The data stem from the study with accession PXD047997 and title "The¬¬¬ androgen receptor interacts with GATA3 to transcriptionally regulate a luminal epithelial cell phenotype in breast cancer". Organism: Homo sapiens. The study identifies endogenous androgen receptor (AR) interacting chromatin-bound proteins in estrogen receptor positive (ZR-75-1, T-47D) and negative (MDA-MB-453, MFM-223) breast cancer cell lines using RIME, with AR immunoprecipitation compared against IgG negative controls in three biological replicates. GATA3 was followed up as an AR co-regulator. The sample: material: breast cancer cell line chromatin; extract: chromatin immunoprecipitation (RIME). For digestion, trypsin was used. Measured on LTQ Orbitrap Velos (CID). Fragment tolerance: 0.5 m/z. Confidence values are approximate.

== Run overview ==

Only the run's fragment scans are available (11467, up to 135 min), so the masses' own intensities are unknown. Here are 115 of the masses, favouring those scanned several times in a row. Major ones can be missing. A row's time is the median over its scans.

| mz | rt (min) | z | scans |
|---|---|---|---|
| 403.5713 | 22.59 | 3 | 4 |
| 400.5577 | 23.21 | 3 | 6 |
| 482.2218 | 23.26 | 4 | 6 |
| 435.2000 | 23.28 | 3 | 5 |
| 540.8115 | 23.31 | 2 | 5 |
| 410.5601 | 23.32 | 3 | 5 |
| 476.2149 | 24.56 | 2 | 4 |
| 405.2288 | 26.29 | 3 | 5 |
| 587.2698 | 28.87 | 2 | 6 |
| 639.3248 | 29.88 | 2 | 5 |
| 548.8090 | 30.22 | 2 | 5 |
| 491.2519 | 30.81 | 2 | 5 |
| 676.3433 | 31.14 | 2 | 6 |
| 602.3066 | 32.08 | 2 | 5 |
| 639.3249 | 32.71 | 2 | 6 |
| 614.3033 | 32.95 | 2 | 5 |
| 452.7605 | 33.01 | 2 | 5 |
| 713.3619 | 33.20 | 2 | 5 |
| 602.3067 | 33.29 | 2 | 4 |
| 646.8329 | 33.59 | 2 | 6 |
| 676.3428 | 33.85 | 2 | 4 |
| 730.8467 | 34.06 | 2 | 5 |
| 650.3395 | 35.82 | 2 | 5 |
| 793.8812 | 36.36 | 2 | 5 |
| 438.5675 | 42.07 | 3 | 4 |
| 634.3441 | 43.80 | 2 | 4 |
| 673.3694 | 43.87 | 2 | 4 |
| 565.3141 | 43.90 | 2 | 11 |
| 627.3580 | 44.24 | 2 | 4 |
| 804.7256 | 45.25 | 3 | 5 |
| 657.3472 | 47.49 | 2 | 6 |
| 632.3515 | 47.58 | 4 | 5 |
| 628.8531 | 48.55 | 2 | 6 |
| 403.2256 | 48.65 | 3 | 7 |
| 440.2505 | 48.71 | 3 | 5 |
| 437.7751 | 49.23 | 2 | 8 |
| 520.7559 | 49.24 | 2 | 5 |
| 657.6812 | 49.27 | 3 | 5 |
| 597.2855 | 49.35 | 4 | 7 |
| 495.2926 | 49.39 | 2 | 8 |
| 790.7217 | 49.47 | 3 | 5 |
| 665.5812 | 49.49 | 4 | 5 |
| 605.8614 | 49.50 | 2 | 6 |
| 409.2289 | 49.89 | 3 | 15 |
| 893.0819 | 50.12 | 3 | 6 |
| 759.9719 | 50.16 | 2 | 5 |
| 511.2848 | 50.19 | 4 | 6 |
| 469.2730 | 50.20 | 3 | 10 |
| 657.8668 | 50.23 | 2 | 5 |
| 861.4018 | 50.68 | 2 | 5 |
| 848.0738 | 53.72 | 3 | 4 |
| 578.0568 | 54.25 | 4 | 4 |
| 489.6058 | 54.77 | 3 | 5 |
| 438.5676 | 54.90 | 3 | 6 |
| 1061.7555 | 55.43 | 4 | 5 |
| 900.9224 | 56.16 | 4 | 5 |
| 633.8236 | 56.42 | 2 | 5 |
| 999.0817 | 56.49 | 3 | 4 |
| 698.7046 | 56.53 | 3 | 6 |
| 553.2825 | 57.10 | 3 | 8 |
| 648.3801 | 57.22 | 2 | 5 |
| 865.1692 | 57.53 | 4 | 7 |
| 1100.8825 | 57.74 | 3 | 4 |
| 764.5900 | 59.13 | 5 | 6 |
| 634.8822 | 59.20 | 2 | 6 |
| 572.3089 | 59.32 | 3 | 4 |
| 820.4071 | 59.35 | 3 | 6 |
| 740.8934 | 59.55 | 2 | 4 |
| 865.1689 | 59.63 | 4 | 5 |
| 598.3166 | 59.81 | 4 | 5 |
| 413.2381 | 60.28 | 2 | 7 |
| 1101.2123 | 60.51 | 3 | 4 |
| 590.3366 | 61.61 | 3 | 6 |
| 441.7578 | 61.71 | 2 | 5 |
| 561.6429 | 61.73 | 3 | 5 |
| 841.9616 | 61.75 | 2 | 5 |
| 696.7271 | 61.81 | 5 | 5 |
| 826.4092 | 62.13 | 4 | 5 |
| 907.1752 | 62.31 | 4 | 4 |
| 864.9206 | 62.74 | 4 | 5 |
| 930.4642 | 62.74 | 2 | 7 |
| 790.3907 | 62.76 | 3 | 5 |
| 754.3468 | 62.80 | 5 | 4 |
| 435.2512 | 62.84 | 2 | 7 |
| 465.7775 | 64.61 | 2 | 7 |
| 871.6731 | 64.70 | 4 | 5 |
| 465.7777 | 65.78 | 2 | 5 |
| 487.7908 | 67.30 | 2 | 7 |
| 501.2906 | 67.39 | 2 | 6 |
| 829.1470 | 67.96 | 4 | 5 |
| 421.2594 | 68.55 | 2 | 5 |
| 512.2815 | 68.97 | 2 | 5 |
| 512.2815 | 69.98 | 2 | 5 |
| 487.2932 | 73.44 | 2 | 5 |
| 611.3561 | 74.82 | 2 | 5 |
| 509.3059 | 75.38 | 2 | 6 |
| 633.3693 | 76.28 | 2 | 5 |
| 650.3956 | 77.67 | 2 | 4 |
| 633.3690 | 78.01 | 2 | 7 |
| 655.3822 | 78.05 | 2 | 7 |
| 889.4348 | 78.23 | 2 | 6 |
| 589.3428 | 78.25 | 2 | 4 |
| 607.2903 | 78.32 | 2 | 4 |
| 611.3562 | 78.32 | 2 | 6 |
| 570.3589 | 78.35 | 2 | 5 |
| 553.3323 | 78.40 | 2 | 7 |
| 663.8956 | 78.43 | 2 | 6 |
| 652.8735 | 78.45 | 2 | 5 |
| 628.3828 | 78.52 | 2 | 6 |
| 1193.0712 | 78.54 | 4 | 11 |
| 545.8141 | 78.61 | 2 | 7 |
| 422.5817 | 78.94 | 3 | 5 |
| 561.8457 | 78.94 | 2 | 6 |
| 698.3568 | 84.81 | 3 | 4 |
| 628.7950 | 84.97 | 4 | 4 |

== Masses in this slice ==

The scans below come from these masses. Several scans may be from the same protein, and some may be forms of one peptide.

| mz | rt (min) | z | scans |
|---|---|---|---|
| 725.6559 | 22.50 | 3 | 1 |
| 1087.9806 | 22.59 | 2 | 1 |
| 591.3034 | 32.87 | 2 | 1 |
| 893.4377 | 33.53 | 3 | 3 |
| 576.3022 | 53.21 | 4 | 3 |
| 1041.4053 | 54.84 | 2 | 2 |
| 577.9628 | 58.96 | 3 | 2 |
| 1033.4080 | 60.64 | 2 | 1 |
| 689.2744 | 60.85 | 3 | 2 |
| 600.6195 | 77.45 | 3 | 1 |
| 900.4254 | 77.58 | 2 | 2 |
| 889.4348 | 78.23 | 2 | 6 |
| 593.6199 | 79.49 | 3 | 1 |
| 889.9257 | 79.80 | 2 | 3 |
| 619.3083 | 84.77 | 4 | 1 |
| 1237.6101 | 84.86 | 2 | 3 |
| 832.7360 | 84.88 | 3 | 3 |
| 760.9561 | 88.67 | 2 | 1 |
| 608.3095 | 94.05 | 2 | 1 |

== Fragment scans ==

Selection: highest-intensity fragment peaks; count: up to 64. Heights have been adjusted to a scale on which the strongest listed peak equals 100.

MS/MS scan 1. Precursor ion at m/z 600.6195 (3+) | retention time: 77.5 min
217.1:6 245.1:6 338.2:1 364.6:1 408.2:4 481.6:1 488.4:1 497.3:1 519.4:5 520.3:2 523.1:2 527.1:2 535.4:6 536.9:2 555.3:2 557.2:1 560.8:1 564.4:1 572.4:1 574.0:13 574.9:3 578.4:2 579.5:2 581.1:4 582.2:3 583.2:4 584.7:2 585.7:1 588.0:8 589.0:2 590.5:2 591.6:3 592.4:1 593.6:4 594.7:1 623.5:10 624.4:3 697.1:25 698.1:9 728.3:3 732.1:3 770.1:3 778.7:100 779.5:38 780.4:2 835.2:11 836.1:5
Interpreted peaks:
ion	m/z
y4	581.1
y5 +F	728.3
y9^2	588.0
y10^2 +A	623.5
y11^2 +F	697.1
y12^2 +Y	778.7
y13^2 +L	835.2
b2 +ML	245.1
b3 +Y	408.2
b12^2	732.1
a2	217.1
Best candidate: MLYFAPDLVFNEYR + a sodium ion in place of a proton (+21.982 Da) (site open)
Reliability: probable, 90%

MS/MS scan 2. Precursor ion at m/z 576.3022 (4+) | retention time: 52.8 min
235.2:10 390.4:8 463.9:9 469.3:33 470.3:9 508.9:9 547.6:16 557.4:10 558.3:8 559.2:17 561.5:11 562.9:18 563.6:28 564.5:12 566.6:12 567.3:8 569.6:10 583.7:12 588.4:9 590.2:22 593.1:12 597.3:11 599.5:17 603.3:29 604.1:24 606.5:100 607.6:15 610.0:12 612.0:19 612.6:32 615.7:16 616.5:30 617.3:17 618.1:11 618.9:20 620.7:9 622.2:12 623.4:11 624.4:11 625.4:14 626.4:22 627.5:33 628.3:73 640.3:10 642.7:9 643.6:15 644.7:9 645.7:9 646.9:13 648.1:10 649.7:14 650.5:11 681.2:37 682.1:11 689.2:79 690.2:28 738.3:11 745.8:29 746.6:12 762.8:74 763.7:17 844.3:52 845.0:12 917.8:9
Interpreted peaks:
ion	m/z
y4	469.3
y5 +F	616.5
b10^2	567.3
b11^2 +I	623.4
b12^2 +D	681.2
b13^2 +Y	762.8
b14^2 +Y	844.3
b15^2 +F	917.8
y4 isotope	470.3
Best candidate: LETARDHVLPIDYYFPPQK
Reliability: probable, 90%

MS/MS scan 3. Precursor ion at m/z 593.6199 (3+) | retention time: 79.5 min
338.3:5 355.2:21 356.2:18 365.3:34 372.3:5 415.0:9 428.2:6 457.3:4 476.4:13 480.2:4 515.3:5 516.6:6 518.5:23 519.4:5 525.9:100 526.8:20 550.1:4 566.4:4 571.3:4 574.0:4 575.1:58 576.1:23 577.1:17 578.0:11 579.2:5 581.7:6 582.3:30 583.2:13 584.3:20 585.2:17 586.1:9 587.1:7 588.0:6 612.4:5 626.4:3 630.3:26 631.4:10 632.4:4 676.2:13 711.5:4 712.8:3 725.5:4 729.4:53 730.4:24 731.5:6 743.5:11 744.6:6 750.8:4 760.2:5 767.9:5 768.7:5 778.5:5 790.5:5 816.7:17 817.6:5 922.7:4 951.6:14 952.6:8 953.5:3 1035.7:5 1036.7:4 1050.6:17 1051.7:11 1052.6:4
Interpreted peaks:
ion	m/z
y2 +YR	338.3
y4 +N[+0.9840]E	582.3
y5 +F	729.4
y5^2	365.3
y6^2 +V	415.0
y12^2	767.9
b5	626.4
b8 +PDL	951.6
b8^2	476.4
b9 +V	1050.6
b9^2	525.9
y5-18	711.5
y4 isotope	583.2
y5 isotope	730.4
b8 isotope	952.6
b9 isotope	1051.7
Best candidate: MLYFAPDLVFN[+0.9840]EYR
Reliability: probable, 95%

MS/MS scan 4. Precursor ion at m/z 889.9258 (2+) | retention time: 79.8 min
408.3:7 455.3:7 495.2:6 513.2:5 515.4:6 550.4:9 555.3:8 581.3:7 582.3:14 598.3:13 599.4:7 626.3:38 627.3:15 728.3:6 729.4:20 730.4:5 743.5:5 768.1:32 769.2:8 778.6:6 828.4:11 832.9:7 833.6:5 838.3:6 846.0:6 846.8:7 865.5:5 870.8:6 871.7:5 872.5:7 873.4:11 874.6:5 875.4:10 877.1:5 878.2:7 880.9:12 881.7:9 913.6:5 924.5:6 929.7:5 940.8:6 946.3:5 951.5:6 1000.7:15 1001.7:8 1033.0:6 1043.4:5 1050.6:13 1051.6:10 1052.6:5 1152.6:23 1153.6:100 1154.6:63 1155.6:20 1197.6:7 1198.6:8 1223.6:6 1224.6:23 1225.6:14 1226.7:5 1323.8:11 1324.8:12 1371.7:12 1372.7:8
The same neutral mass as scan 3, in a different charge state and at about the same time. Shared peaks include scan 3's b5, b8, b9, y4, y5 and y12^2.
Interpreted peaks:
ion	m/z
y4	582.3
y5 +F	729.4
y6 +V	828.4
y9 +PDL	1153.6
y10 +A	1224.6
y11 +F	1371.7
y12^2 +Y	768.1
b3 +MLY	408.3
b4 +F	555.3
b5 +A	626.3
b7 +PD	838.3
b8 +L	951.5
b9 +V	1050.6
b10 +F	1197.6
y7-17	924.5
a5	598.3
prec-18^2	880.9
b5 isotope	627.3
y5 isotope	730.4
b9 isotope	1051.6
y9 isotope	1154.6
y10 isotope	1225.6
y11 isotope	1372.7
Best candidate: MLYFAPDLVFN[+0.9840]EYR
Reliability: probable, 95%

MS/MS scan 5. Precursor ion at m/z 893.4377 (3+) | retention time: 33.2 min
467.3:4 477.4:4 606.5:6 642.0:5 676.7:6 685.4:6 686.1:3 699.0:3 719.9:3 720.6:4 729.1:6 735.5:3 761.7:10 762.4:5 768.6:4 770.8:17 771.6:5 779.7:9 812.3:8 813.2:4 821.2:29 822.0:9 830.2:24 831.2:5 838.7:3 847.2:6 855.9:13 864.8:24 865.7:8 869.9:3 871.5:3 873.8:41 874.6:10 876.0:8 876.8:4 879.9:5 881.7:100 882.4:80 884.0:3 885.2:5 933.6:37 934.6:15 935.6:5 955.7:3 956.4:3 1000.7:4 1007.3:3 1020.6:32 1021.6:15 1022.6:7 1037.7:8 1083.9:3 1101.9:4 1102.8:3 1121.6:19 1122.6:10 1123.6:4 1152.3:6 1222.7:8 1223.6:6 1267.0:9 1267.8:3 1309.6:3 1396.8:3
Interpreted peaks:
ion	m/z
y4	477.4
y6 +EE	735.5
y8 +PT	933.6
y8^2	467.3
y9 +S	1020.6
y10 +T	1121.6
y11 +T	1222.7
y12 +S	1309.6
y13 +S	1396.8
y13^2	699.0
y18^2	956.4
y24^3	855.9
b12^2	642.0
b14^2 +SS	729.1
b15^2 +T	779.7
b16^2 +T	830.2
b17^2 +S	873.8
b21^2	1101.9
b22^2 +T	1152.3
b24^2 +TQ	1267.0
b15-18^2	770.8
b16-18^2	821.2
b17-18^2	864.8
y8 isotope	934.6
y9 isotope	1021.6
y10 isotope	1122.6
y11 isotope	1223.6
Best candidate: LGNLKLQEEGEASSTTSPTEETTQK
Reliability: confident, 99%

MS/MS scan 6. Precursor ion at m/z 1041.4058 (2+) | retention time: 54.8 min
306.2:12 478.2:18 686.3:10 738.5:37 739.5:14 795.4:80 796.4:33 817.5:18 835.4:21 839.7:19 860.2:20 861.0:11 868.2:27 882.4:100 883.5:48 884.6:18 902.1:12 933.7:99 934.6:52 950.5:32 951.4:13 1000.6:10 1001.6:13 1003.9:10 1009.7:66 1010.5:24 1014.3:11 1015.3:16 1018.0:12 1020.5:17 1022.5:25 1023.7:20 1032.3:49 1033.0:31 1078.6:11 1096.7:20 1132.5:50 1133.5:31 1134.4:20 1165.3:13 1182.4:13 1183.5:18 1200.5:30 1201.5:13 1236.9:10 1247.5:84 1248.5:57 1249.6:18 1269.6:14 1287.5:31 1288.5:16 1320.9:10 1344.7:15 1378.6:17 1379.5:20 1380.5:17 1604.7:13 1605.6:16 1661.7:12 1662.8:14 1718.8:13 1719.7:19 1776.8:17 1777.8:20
Interpreted peaks:
ion	m/z
y2 +MR	306.2
y4 +GD	478.2
y6 +PY	738.5
y7 +G	795.4
y8 +S	882.4
y10 +SY	1132.5
y11 +D	1247.5
y12 +M	1378.6
y15 +GPW	1718.8
y15^2	860.2
y16^2 +M[+15.9949]	933.7
b7	835.4
b8 +D	950.5
b10 +SY	1200.5
b11 +S	1287.5
b12 +G	1344.7
b14 +PY	1604.7
b16 +GD	1776.8
b6-18	686.3
b7-18	817.5
b10-18	1182.4
b11-18	1269.6
y14 or b15	1661.7
prec-18^2	1032.3
y6 isotope	739.5
y7 isotope	796.4
y8 isotope	883.5
b8 isotope	951.4
y10 isotope	1133.5
b10 isotope	1201.5
y11 isotope	1248.5
b11 isotope	1288.5
b14 isotope	1605.6
b16 isotope	1777.8
Best candidate: SEM[+15.9949]GPWMDSYSGPYGDMR
Reliability: probable, 95%

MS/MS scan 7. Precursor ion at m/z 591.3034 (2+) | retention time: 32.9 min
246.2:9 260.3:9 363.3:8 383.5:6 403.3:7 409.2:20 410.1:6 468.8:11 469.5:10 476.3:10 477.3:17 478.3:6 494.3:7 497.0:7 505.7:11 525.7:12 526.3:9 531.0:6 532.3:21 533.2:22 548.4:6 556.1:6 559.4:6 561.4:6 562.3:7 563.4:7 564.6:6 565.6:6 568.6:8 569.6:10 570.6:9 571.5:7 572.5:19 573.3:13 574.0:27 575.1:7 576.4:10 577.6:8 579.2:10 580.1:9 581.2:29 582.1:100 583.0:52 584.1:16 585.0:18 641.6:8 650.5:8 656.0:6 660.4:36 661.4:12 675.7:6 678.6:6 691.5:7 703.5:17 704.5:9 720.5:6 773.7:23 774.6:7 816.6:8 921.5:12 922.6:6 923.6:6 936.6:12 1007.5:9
Interpreted peaks:
ion	m/z
y3 +LDR	403.3
y4 +E	532.3
y5 +K	660.4
y6 +I	773.7
y7 +Y	936.6
y7^2	468.8
b2 +MN	246.2
b3 +Y	409.2
b5 +IK	650.5
b8 +ELD	1007.5
a4	494.3
prec-18^2	582.1
b3 isotope	410.1
y5 isotope	661.4
y6 isotope	774.6
Best candidate: MNYIKELDR
Reliability: confident, 99%

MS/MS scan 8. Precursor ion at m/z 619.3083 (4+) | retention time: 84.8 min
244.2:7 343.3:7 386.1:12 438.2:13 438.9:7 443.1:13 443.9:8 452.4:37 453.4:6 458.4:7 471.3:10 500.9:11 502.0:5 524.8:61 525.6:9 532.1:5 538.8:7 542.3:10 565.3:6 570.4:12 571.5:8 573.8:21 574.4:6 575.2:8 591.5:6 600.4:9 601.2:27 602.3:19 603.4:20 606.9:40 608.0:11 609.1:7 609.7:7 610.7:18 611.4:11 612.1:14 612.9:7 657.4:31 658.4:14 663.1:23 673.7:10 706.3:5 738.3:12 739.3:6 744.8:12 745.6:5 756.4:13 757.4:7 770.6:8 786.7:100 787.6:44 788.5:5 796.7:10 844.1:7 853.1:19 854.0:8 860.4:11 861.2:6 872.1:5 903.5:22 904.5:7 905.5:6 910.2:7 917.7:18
Interpreted peaks:
ion	m/z
y2 +PK	244.2
y3 +V	343.3
y4 +Q	471.3
y5 +V	570.4
y6 +S	657.4
y7 +I	770.6
y12^2	673.7
y14^2 +PE	786.7
y15^2 +F	860.4
y16^2 +D	917.7
b5	542.3
b7 +VD	756.4
b8 +F	903.5
b8^2	452.4
b9^2 +P	500.9
b10^2 +E	565.3
b15^2	853.1
b7-18 or y13^2	738.3
b14^2 or y21^3	796.7
y6 isotope	658.4
b7 isotope	757.4
b8 isotope	904.5
Best candidate: SHMVSVDFPEMMAEIISVQVPK
Reliability: confident, 99%

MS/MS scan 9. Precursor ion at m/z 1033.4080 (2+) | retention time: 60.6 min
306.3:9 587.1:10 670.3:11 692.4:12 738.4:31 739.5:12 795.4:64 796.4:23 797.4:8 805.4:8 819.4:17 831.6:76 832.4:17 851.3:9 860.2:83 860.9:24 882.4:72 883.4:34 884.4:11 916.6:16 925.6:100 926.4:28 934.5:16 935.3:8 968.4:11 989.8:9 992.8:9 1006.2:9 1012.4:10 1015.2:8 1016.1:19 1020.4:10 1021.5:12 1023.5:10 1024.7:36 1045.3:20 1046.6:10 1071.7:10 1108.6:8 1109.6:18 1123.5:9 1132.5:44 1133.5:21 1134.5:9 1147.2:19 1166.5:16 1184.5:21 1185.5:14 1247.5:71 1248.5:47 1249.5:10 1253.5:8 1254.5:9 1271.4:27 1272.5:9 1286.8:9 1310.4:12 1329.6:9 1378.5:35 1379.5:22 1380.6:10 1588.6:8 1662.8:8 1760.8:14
Relative to scan 6, the neutral mass is about 16.00 Da lighter. Recurring here: scan 6's y2, y6, y7, y8, y10, y11, y12 and y15^2. Moved by the same mass: that scan's b7 to 819.4, b8 to 934.5, b10 to 1184.5, b11 to 1271.4, b14 to 1588.6.
Interpreted peaks:
ion	m/z
y2 +MR	306.3
y6	738.4
y7 +G	795.4
y8 +S	882.4
y9 +Y	1045.3
y10 +S	1132.5
y11 +D	1247.5
y12 +M	1378.5
y14^2 +PW	831.6
y15^2 +G	860.2
y16^2 +M	925.6
b7	819.4
b8 +D	934.5
b9 +S	1021.5
b10 +Y	1184.5
b11 +S	1271.4
b14 +GPY	1588.6
b16 +GD	1760.8
b6-18	670.3
b10-18	1166.5
b11-18	1253.5
prec-18^2	1024.7
y6 isotope	739.5
y7 isotope	796.4
y8 isotope	883.4
b8 isotope	935.3
y10 isotope	1133.5
b10 isotope	1185.5
y11 isotope	1248.5
b11 isotope	1272.5
y12 isotope	1379.5
Best candidate: SEMGPWMDSYSGPYGDMR
Reliability: confident, 99%

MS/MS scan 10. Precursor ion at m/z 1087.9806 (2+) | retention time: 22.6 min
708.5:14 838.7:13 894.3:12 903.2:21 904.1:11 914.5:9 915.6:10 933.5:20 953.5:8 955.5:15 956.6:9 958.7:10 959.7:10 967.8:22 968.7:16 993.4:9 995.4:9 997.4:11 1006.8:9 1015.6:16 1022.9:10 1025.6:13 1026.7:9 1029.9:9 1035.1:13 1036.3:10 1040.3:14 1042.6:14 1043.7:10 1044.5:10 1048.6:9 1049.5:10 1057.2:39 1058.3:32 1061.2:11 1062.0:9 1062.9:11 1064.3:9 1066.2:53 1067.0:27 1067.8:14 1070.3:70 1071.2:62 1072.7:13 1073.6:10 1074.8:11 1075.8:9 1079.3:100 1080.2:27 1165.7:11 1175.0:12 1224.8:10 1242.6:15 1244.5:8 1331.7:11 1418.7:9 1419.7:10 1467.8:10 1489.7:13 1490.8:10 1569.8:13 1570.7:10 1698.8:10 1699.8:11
Interpreted peaks: no ion series assigned
Best candidate: no confident match

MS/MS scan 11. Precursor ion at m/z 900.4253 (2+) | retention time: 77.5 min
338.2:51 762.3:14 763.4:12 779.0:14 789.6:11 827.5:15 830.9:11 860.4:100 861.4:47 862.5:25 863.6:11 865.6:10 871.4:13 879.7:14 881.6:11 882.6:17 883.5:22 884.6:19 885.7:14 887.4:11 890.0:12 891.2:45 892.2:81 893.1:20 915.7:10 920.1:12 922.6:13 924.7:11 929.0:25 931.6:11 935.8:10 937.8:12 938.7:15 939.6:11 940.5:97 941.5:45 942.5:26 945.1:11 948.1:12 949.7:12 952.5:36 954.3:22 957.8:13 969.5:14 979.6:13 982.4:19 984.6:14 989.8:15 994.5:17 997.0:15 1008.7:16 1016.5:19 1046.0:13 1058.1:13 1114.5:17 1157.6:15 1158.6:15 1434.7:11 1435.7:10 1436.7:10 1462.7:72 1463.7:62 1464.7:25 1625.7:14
Interpreted peaks: no ion series assigned
Best candidate: unidentified

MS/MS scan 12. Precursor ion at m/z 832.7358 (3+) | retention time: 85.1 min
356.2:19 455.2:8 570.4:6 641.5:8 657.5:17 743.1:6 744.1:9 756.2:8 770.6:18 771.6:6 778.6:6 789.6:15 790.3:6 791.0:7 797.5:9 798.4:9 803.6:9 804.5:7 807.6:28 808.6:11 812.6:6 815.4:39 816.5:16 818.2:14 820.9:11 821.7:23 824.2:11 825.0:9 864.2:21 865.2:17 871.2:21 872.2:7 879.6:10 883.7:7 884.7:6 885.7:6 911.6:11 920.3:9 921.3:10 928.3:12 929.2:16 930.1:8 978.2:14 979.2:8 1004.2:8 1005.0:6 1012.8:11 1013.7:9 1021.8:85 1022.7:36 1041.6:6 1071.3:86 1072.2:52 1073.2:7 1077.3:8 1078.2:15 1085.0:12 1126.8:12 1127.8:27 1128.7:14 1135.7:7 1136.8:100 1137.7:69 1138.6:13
Compared with scan 8, the neutral mass is about 21.98 Da heavier. Shared peaks include that scan's b7, y5, y6 and y7. Moved by the same mass, divided by the ion's charge: scan 8's b15^2 to 864.2, y14^2 to 797.5, y15^2 to 871.2.
Interpreted peaks:
ion	m/z
y5	570.4
y6 +S	657.5
y7 +I	770.6
y8 +I	883.7
y9 +E	1012.8
y14^2	797.5
y15^2 +F	871.2
y17^2 +VD	978.2
y18^2 +S	1021.8
y19^2 +V	1071.3
y20^2 +M	1136.8
b3 +SHM	356.2
b4 +V	455.2
b7 +SVD	756.2
b13^2	743.1
b14^2 +E	807.6
b15^2 +I	864.2
b16-18^2	911.6
b6 or b11^2	641.5
b16^2 or y16-17^2	920.3
y7 isotope	771.6
Best candidate: SHMVSVDFPEMMAEIISVQVPK + a sodium ion in place of a proton (+21.982 Da) (site open)
Reliability: probable, 90%

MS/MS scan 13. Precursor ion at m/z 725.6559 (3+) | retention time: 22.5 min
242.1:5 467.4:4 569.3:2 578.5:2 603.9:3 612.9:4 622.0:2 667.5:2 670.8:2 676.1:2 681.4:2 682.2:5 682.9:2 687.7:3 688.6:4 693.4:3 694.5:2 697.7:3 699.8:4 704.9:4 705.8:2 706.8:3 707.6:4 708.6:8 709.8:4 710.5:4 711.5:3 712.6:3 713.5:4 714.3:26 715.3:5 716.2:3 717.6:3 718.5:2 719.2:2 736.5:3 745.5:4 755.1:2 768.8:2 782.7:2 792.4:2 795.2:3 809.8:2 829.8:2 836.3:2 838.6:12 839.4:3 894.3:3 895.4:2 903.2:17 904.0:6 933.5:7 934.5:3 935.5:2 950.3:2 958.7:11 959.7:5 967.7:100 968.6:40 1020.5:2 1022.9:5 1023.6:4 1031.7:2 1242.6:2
Interpreted peaks:
ion	m/z
y8	933.5
y16^2	838.6
y17^2 +E	903.2
y18^2 +E	967.7
b2 +LQ	242.1
b12	1242.6
b12^2	622.0
y18-18^2	958.7
y8 isotope	934.5
Best candidate: LQEEGEASSTTSPTEETTQK with a sodium ion in place of a proton (+21.982 Da) (unlocalised)
Reliability: possible, 40%
Alternatives: another sequence or form - possible, 60%

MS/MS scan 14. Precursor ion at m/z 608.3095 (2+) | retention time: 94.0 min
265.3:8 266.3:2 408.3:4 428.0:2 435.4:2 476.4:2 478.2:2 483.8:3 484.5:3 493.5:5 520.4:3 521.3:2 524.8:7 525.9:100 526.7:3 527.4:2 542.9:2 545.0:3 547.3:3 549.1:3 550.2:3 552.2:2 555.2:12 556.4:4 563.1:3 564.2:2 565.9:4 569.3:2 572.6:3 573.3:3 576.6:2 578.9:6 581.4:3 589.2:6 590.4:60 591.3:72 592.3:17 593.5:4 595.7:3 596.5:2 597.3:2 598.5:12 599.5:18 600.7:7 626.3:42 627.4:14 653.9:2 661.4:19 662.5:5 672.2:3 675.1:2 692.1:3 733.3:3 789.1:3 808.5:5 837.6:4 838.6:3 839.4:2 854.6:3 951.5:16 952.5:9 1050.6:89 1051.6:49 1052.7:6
Against scan 4, the neutral mass is about 563.23 Da lighter. Recurring here: scan 4's b3, b4, b5, b8 and b9. Moved by the same mass: scan 4's y6 to 265.3 (y2 here), y9 to 590.4 (y5 here), y10 to 661.4 (y6 here), y11 to 808.5 (y7 here).
Interpreted peaks:
ion	m/z
y2 +VF	265.3
y5 +PDL	590.4
y6 +A	661.4
y7 +F	808.5
b3 +MLY	408.3
b4 +F	555.2
b5 +A	626.3
b8 +PDL	951.5
b9 +V	1050.6
prec-18^2	599.5
b5 isotope	627.4
y6 isotope	662.5
b8 isotope	952.5
b9 isotope	1051.6
Best candidate: MLYFAPDLVF
Reliability: confident, 99%

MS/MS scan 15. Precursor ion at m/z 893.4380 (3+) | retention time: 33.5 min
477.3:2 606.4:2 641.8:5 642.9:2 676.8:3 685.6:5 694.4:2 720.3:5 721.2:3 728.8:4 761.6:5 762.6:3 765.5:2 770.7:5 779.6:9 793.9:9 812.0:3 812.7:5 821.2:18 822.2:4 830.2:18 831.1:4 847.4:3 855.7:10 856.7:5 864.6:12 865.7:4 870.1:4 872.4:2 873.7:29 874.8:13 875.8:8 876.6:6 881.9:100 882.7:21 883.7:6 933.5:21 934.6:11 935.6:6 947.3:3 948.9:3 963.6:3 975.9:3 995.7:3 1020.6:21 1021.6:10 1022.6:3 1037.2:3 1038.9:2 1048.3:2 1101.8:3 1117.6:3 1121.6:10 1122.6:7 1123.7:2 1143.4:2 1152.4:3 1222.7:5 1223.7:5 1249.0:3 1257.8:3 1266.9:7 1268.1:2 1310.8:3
Same precursor as scan 5 and at about the same time. Recurring here: scan 5's b16^2, b17^2, b24^2, y4, y8, y9, y10 and y11.
Interpreted peaks:
ion	m/z
y4	477.3
y8	933.5
y9 +S	1020.6
y10 +T	1121.6
y11 +T	1222.7
b13^2	685.6
b15^2 +ST	779.6
b16^2 +T	830.2
b17^2 +S	873.7
b20^2 +PTE	1037.2
b24^2	1266.9
b16-18^2	821.2
b17-18^2	864.6
y8 isotope	934.6
y9 isotope	1021.6
y10 isotope	1122.6
y11 isotope	1223.7
Best candidate: LGNLKLQEEGEASSTTSPTEETTQK
Reliability: probable, 90%

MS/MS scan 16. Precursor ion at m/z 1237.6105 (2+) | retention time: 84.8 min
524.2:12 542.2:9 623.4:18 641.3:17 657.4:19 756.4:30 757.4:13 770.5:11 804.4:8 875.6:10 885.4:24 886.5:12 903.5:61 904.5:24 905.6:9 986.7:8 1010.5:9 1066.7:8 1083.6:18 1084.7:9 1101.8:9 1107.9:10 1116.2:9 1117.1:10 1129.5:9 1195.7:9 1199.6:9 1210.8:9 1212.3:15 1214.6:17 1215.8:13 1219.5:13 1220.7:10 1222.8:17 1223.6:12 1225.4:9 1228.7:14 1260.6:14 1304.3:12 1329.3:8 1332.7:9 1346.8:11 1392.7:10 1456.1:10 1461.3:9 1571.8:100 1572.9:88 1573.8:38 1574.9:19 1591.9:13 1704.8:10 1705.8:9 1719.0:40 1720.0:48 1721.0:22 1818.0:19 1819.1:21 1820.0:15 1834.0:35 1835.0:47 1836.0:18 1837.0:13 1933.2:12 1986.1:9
Same neutral mass as scan 8, in a different charge state and at about the same time. The peaks in common include that scan's b5, b7, b8, y6 and y7.
Interpreted peaks:
ion	m/z
y6	657.4
y7 +I	770.5
y10 +AEI	1083.6
y11 +M	1214.6
y14 +PEM	1571.8
y15 +F	1719.0
y16 +D	1834.0
y17 +V	1933.2
y18^2 +S	1010.5
b5	542.2
b6 +V	641.3
b7 +D	756.4
b8 +F	903.5
b10 +PE	1129.5
b11 +M	1260.6
b15	1704.8
b16 +I	1818.0
b5-18	524.2
b6-18	623.4
b8-18	885.4
b18-18	1986.1
a8	875.6
y10-17 or b19^2	1066.7
prec-18^2	1228.7
b7 isotope	757.4
b8-18 isotope	886.5
b8 isotope	904.5
y10 isotope	1084.7
y11 isotope	1215.8
y14 isotope	1572.9
b15 isotope	1705.8
y15 isotope	1720.0
b16 isotope	1819.1
y16 isotope	1835.0
Best candidate: SHMVSVDFPEMMAEIISVQVPK
Reliability: confident, 99%

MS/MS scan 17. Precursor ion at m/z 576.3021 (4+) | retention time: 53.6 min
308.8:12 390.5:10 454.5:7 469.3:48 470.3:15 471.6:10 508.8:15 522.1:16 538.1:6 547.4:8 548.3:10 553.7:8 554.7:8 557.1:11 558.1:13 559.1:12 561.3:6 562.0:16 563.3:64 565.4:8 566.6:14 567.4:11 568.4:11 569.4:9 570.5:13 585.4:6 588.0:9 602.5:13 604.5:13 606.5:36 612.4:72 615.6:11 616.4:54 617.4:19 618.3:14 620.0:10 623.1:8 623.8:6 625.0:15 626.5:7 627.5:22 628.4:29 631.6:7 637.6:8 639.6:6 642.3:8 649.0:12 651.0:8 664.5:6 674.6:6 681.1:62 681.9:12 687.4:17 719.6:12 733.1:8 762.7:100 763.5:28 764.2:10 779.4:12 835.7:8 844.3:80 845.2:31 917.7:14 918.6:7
Same precursor as scan 2. Recurring here: that scan's b12^2, b13^2, b14^2, b15^2, y4 and y5.
Interpreted peaks:
ion	m/z
y4	469.3
y5 +F	616.4
y5^2	308.8
y6 +Y	779.4
b12^2	681.1
b13^2 +Y	762.7
b14^2 +Y	844.3
b14^3	563.3
b15^2 +F	917.7
b15^3	612.4
y4 isotope	470.3
y5 isotope	617.4
Best candidate: LETARDHVLPIDYYFPPQK
Reliability: probable, 90%

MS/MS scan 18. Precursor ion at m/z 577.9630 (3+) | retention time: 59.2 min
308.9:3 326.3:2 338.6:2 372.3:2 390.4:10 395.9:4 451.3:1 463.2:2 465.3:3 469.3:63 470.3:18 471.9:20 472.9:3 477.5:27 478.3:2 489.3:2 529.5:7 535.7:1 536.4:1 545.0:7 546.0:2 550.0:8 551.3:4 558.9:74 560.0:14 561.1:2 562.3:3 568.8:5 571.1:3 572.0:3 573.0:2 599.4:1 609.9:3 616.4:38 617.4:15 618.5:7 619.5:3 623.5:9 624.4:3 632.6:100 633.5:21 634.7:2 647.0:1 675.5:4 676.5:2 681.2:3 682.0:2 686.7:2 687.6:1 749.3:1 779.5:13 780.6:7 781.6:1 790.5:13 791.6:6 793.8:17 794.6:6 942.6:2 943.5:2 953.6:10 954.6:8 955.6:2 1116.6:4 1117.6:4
Against scan 17, the neutral mass is about 570.31 Da lighter. The peaks in common include that scan's y4, y5, y5^2 and y6. Shifted by that mass, divided by the ion's charge: that scan's b12^2 to 395.9 (b7^2 here), b13^2 to 477.5 (b8^2 here), b14^2 to 558.9 (b9^2 here), b15^2 to 632.6 (b10^2 here).
Interpreted peaks:
ion	m/z
y3 +PQK	372.3
y4 +P	469.3
y5 +F	616.4
y5^2	308.9
y6 +Y	779.5
y6^2	390.4
y7^2 +Y	471.9
y8^2 +D	529.5
b4	465.3
b5 +P	562.3
b6 +I	675.5
b7 +D	790.5
b7^2	395.9
b8 +Y	953.6
b8^2	477.5
b9 +Y	1116.6
b9^2	558.9
b10^2 +F	632.6
b13^2 +PPQ	793.8
b9-18^2	550.0
b10-18^2	623.5
y4 isotope	470.3
y5 isotope	617.4
b6 isotope	676.5
y6 isotope	780.6
b7 isotope	791.6
b8 isotope	954.6
b9 isotope	1117.6
Best candidate: DHVLPIDYYFPPQK
Reliability: confident, 99%

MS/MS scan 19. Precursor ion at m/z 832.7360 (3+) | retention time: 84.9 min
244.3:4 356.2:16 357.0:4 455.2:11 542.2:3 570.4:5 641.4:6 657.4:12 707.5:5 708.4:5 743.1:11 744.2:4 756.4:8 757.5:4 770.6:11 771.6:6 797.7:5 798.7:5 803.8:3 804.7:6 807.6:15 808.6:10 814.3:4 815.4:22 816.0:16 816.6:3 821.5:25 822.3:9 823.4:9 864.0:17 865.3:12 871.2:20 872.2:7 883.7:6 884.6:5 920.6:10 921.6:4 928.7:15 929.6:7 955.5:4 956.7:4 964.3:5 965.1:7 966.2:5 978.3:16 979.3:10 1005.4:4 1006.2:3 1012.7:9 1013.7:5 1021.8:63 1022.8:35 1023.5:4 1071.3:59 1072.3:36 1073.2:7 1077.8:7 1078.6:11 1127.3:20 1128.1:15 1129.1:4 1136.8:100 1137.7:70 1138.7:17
Same precursor as scan 12 and at about the same time. The peaks in common include scan 12's y7, y8, y14^2, y15^2, y17^2, y18^2, y19^2 and y20^2.
Interpreted peaks:
ion	m/z
y2 +PK	244.3
y5 +VQV	570.4
y6 +S	657.4
y7 +I	770.6
y8 +I	883.7
y14^2	797.7
y15^2 +F	871.2
y16^2 +D	928.7
y17^2 +V	978.3
y18^2 +S	1021.8
y19^2 +V	1071.3
y20^2 +M	1136.8
b3 +SHM	356.2
b4 +V	455.2
b6 +SV	641.4
b7 +D	756.4
b12^2	707.5
b13^2 +A	743.1
b14^2 +E	807.6
b15^2 +I	864.0
b16^2 +I	920.6
b20^2	1127.3
y9 or y18-18^2	1012.7
b7 isotope	757.5
y7 isotope	771.6
Best candidate: SHMVSVDFPEMMAEIISVQVPK + a sodium ion in place of a proton (+21.982 Da) (site open)
Reliability: probable, 90%

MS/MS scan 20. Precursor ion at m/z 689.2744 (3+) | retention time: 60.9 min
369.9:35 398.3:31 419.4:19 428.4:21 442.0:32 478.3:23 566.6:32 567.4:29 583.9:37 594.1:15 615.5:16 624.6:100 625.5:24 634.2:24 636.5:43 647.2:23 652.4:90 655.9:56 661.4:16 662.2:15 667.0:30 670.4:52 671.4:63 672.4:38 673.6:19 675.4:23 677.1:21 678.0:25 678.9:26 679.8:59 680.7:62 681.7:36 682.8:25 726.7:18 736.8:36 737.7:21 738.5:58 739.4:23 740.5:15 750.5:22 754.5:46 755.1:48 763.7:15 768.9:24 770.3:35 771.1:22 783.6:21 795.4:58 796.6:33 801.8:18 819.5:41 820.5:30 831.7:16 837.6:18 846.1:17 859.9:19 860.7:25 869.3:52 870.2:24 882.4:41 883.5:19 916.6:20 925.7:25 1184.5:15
Same neutral mass as scan 9, at another charge and at about the same time. Shared peaks include scan 9's b7, b10, y6, y7, y8, y14^2, y15^2 and y16^2.
Interpreted peaks:
ion	m/z
y4	478.3
y6 +PY	738.5
y6^2	369.9
y7 +G	795.4
y7^2	398.3
y8 +S	882.4
y8^2	442.0
y10^2 +SY	566.6
y11^2 +D	624.6
y14^2 +PWM	831.7
y15^2 +G	859.9
y16^2 +M	925.7
b7	819.5
b10 +DSY	1184.5
b11^2 +S	636.5
b10-18^2	583.9
b12-18^2	655.9
y16-18^2 or b8-18	916.6
y6 isotope	739.4
y7 isotope	796.6
y8 isotope	883.5
Best candidate: SEMGPWMDSYSGPYGDMR
Reliability: confident, 99%

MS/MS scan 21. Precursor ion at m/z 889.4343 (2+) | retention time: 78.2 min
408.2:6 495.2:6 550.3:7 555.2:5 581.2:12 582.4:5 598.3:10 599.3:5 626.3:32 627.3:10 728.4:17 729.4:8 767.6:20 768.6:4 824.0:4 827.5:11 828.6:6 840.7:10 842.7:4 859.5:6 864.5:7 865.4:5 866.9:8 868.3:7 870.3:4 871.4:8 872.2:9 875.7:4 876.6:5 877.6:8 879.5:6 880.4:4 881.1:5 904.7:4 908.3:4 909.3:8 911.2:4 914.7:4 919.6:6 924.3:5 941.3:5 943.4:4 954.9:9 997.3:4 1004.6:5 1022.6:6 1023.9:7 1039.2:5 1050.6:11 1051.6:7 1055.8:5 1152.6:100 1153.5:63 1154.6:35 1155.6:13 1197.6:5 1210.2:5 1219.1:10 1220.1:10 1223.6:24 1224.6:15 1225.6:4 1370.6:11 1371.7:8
Compared with scan 4, the neutral mass is about 0.98 Da lighter. Recurring here: that scan's b3, b4, b5, b9, b10 and y12^2.
Interpreted peaks:
ion	m/z
y4	581.2
y5 +F	728.4
y6 +V	827.5
y9 +PDL	1152.6
y10 +A	1223.6
y11 +F	1370.6
y12^2 +Y	767.6
y13^2 +L	824.0
b3 +MLY	408.2
b4 +F	555.2
b5 +A	626.3
b9	1050.6
b10 +F	1197.6
a5	598.3
a9	1022.6
y4 isotope	582.4
b5 isotope	627.3
y5 isotope	729.4
y6 isotope	828.6
b9 isotope	1051.6
y9 isotope	1153.5
y10 isotope	1224.6
y11 isotope	1371.7
Best candidate: MLYFAPDLVFNEYR
Reliability: confident, 99%

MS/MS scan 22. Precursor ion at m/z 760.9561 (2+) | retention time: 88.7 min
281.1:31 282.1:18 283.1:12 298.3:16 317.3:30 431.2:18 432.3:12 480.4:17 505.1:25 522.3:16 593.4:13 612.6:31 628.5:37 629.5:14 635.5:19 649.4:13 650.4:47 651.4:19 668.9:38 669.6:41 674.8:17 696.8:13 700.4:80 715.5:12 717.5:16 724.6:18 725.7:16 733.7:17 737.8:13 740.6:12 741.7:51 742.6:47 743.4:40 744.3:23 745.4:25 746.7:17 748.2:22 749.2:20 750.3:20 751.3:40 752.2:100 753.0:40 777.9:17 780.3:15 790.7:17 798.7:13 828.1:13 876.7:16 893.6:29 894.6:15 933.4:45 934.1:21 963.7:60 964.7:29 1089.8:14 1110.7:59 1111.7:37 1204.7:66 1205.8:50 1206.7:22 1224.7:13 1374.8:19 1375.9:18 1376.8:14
Interpreted peaks: no ion series assigned
Best candidate: no peptide assigned

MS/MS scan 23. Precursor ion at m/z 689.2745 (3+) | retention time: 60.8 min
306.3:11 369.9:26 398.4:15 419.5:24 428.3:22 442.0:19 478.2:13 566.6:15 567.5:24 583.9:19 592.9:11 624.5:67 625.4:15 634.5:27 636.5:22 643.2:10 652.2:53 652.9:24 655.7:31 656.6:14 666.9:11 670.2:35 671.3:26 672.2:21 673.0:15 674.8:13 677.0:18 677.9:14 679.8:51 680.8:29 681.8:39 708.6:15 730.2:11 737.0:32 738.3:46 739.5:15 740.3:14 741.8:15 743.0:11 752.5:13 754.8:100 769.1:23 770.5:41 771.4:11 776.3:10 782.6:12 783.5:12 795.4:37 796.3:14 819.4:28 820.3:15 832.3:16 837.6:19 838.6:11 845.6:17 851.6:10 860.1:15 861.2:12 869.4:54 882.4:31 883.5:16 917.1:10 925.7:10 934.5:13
The same neutral mass as scan 9, in a different charge state and at about the same time. The peaks in common include scan 9's b7, b8, y2, y6, y7, y8, y15^2 and y16^2.
Interpreted peaks:
ion	m/z
y2 +MR	306.3
y4 +GD	478.2
y6 +PY	738.3
y7 +G	795.4
y8 +S	882.4
y11^2 +DSY	624.5
y15^2	860.1
y16^2 +M	925.7
b7	819.4
b8 +D	934.5
b10^2 +SY	592.9
b11^2 +S	636.5
b12-18^2	655.7
y6 isotope	739.5
y7 isotope	796.3
b7 isotope	820.3
y8 isotope	883.5
Best candidate: SEMGPWMDSYSGPYGDMR
Reliability: confident, 99%

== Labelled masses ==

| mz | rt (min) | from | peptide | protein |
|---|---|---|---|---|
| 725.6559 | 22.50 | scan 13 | LQEEGEASSTTSPTEETTQK + a sodium ion in place of a proton (+21.982 Da) (site open) (only a guess) | AR, if the peptide is right |
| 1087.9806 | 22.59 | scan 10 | unknown | - |
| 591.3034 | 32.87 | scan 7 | MNYIKELDR | AR |
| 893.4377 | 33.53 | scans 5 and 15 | LGNLKLQEEGEASSTTSPTEETTQK | AR |
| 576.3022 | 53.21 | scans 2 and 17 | LETARDHVLPIDYYFPPQK | AR |
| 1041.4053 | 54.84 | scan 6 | SEM[+15.9949]GPWMDSYSGPYGDMR | AR |
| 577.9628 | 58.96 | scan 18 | DHVLPIDYYFPPQK | AR |
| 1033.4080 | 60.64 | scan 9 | SEMGPWMDSYSGPYGDMR | AR |
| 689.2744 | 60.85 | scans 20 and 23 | SEMGPWMDSYSGPYGDMR | AR |
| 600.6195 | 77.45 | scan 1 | MLYFAPDLVFNEYR with a sodium ion in place of a proton (+21.982 Da) (unlocalised) | AR |
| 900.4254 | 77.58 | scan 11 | unknown | - |
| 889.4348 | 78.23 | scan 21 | MLYFAPDLVFNEYR | AR |
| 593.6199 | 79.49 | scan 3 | MLYFAPDLVFN[+0.9840]EYR | AR |
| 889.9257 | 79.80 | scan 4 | MLYFAPDLVFN[+0.9840]EYR | AR |
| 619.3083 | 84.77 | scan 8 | SHMVSVDFPEMMAEIISVQVPK | AR |
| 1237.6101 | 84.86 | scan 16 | SHMVSVDFPEMMAEIISVQVPK | AR |
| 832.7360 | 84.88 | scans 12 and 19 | SHMVSVDFPEMMAEIISVQVPK plus a sodium ion in place of a proton (+21.982 Da), site not determined | AR |
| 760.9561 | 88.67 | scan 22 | unknown | - |
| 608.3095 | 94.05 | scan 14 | MLYFAPDLVF | AR |

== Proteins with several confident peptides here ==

- Scans 1, 2, 3, 4, 5, 6, 7, 8, 9, 12, 14, 15, 16, 17, 18, 19, 20, 21 and 23: 8 peptides of Androgen receptor (AR, P10275). These scans cover residues 522-558, 635-659, 762-775, 833-841 and 885-906 of its 920 residues. Scan 13 may belong here too.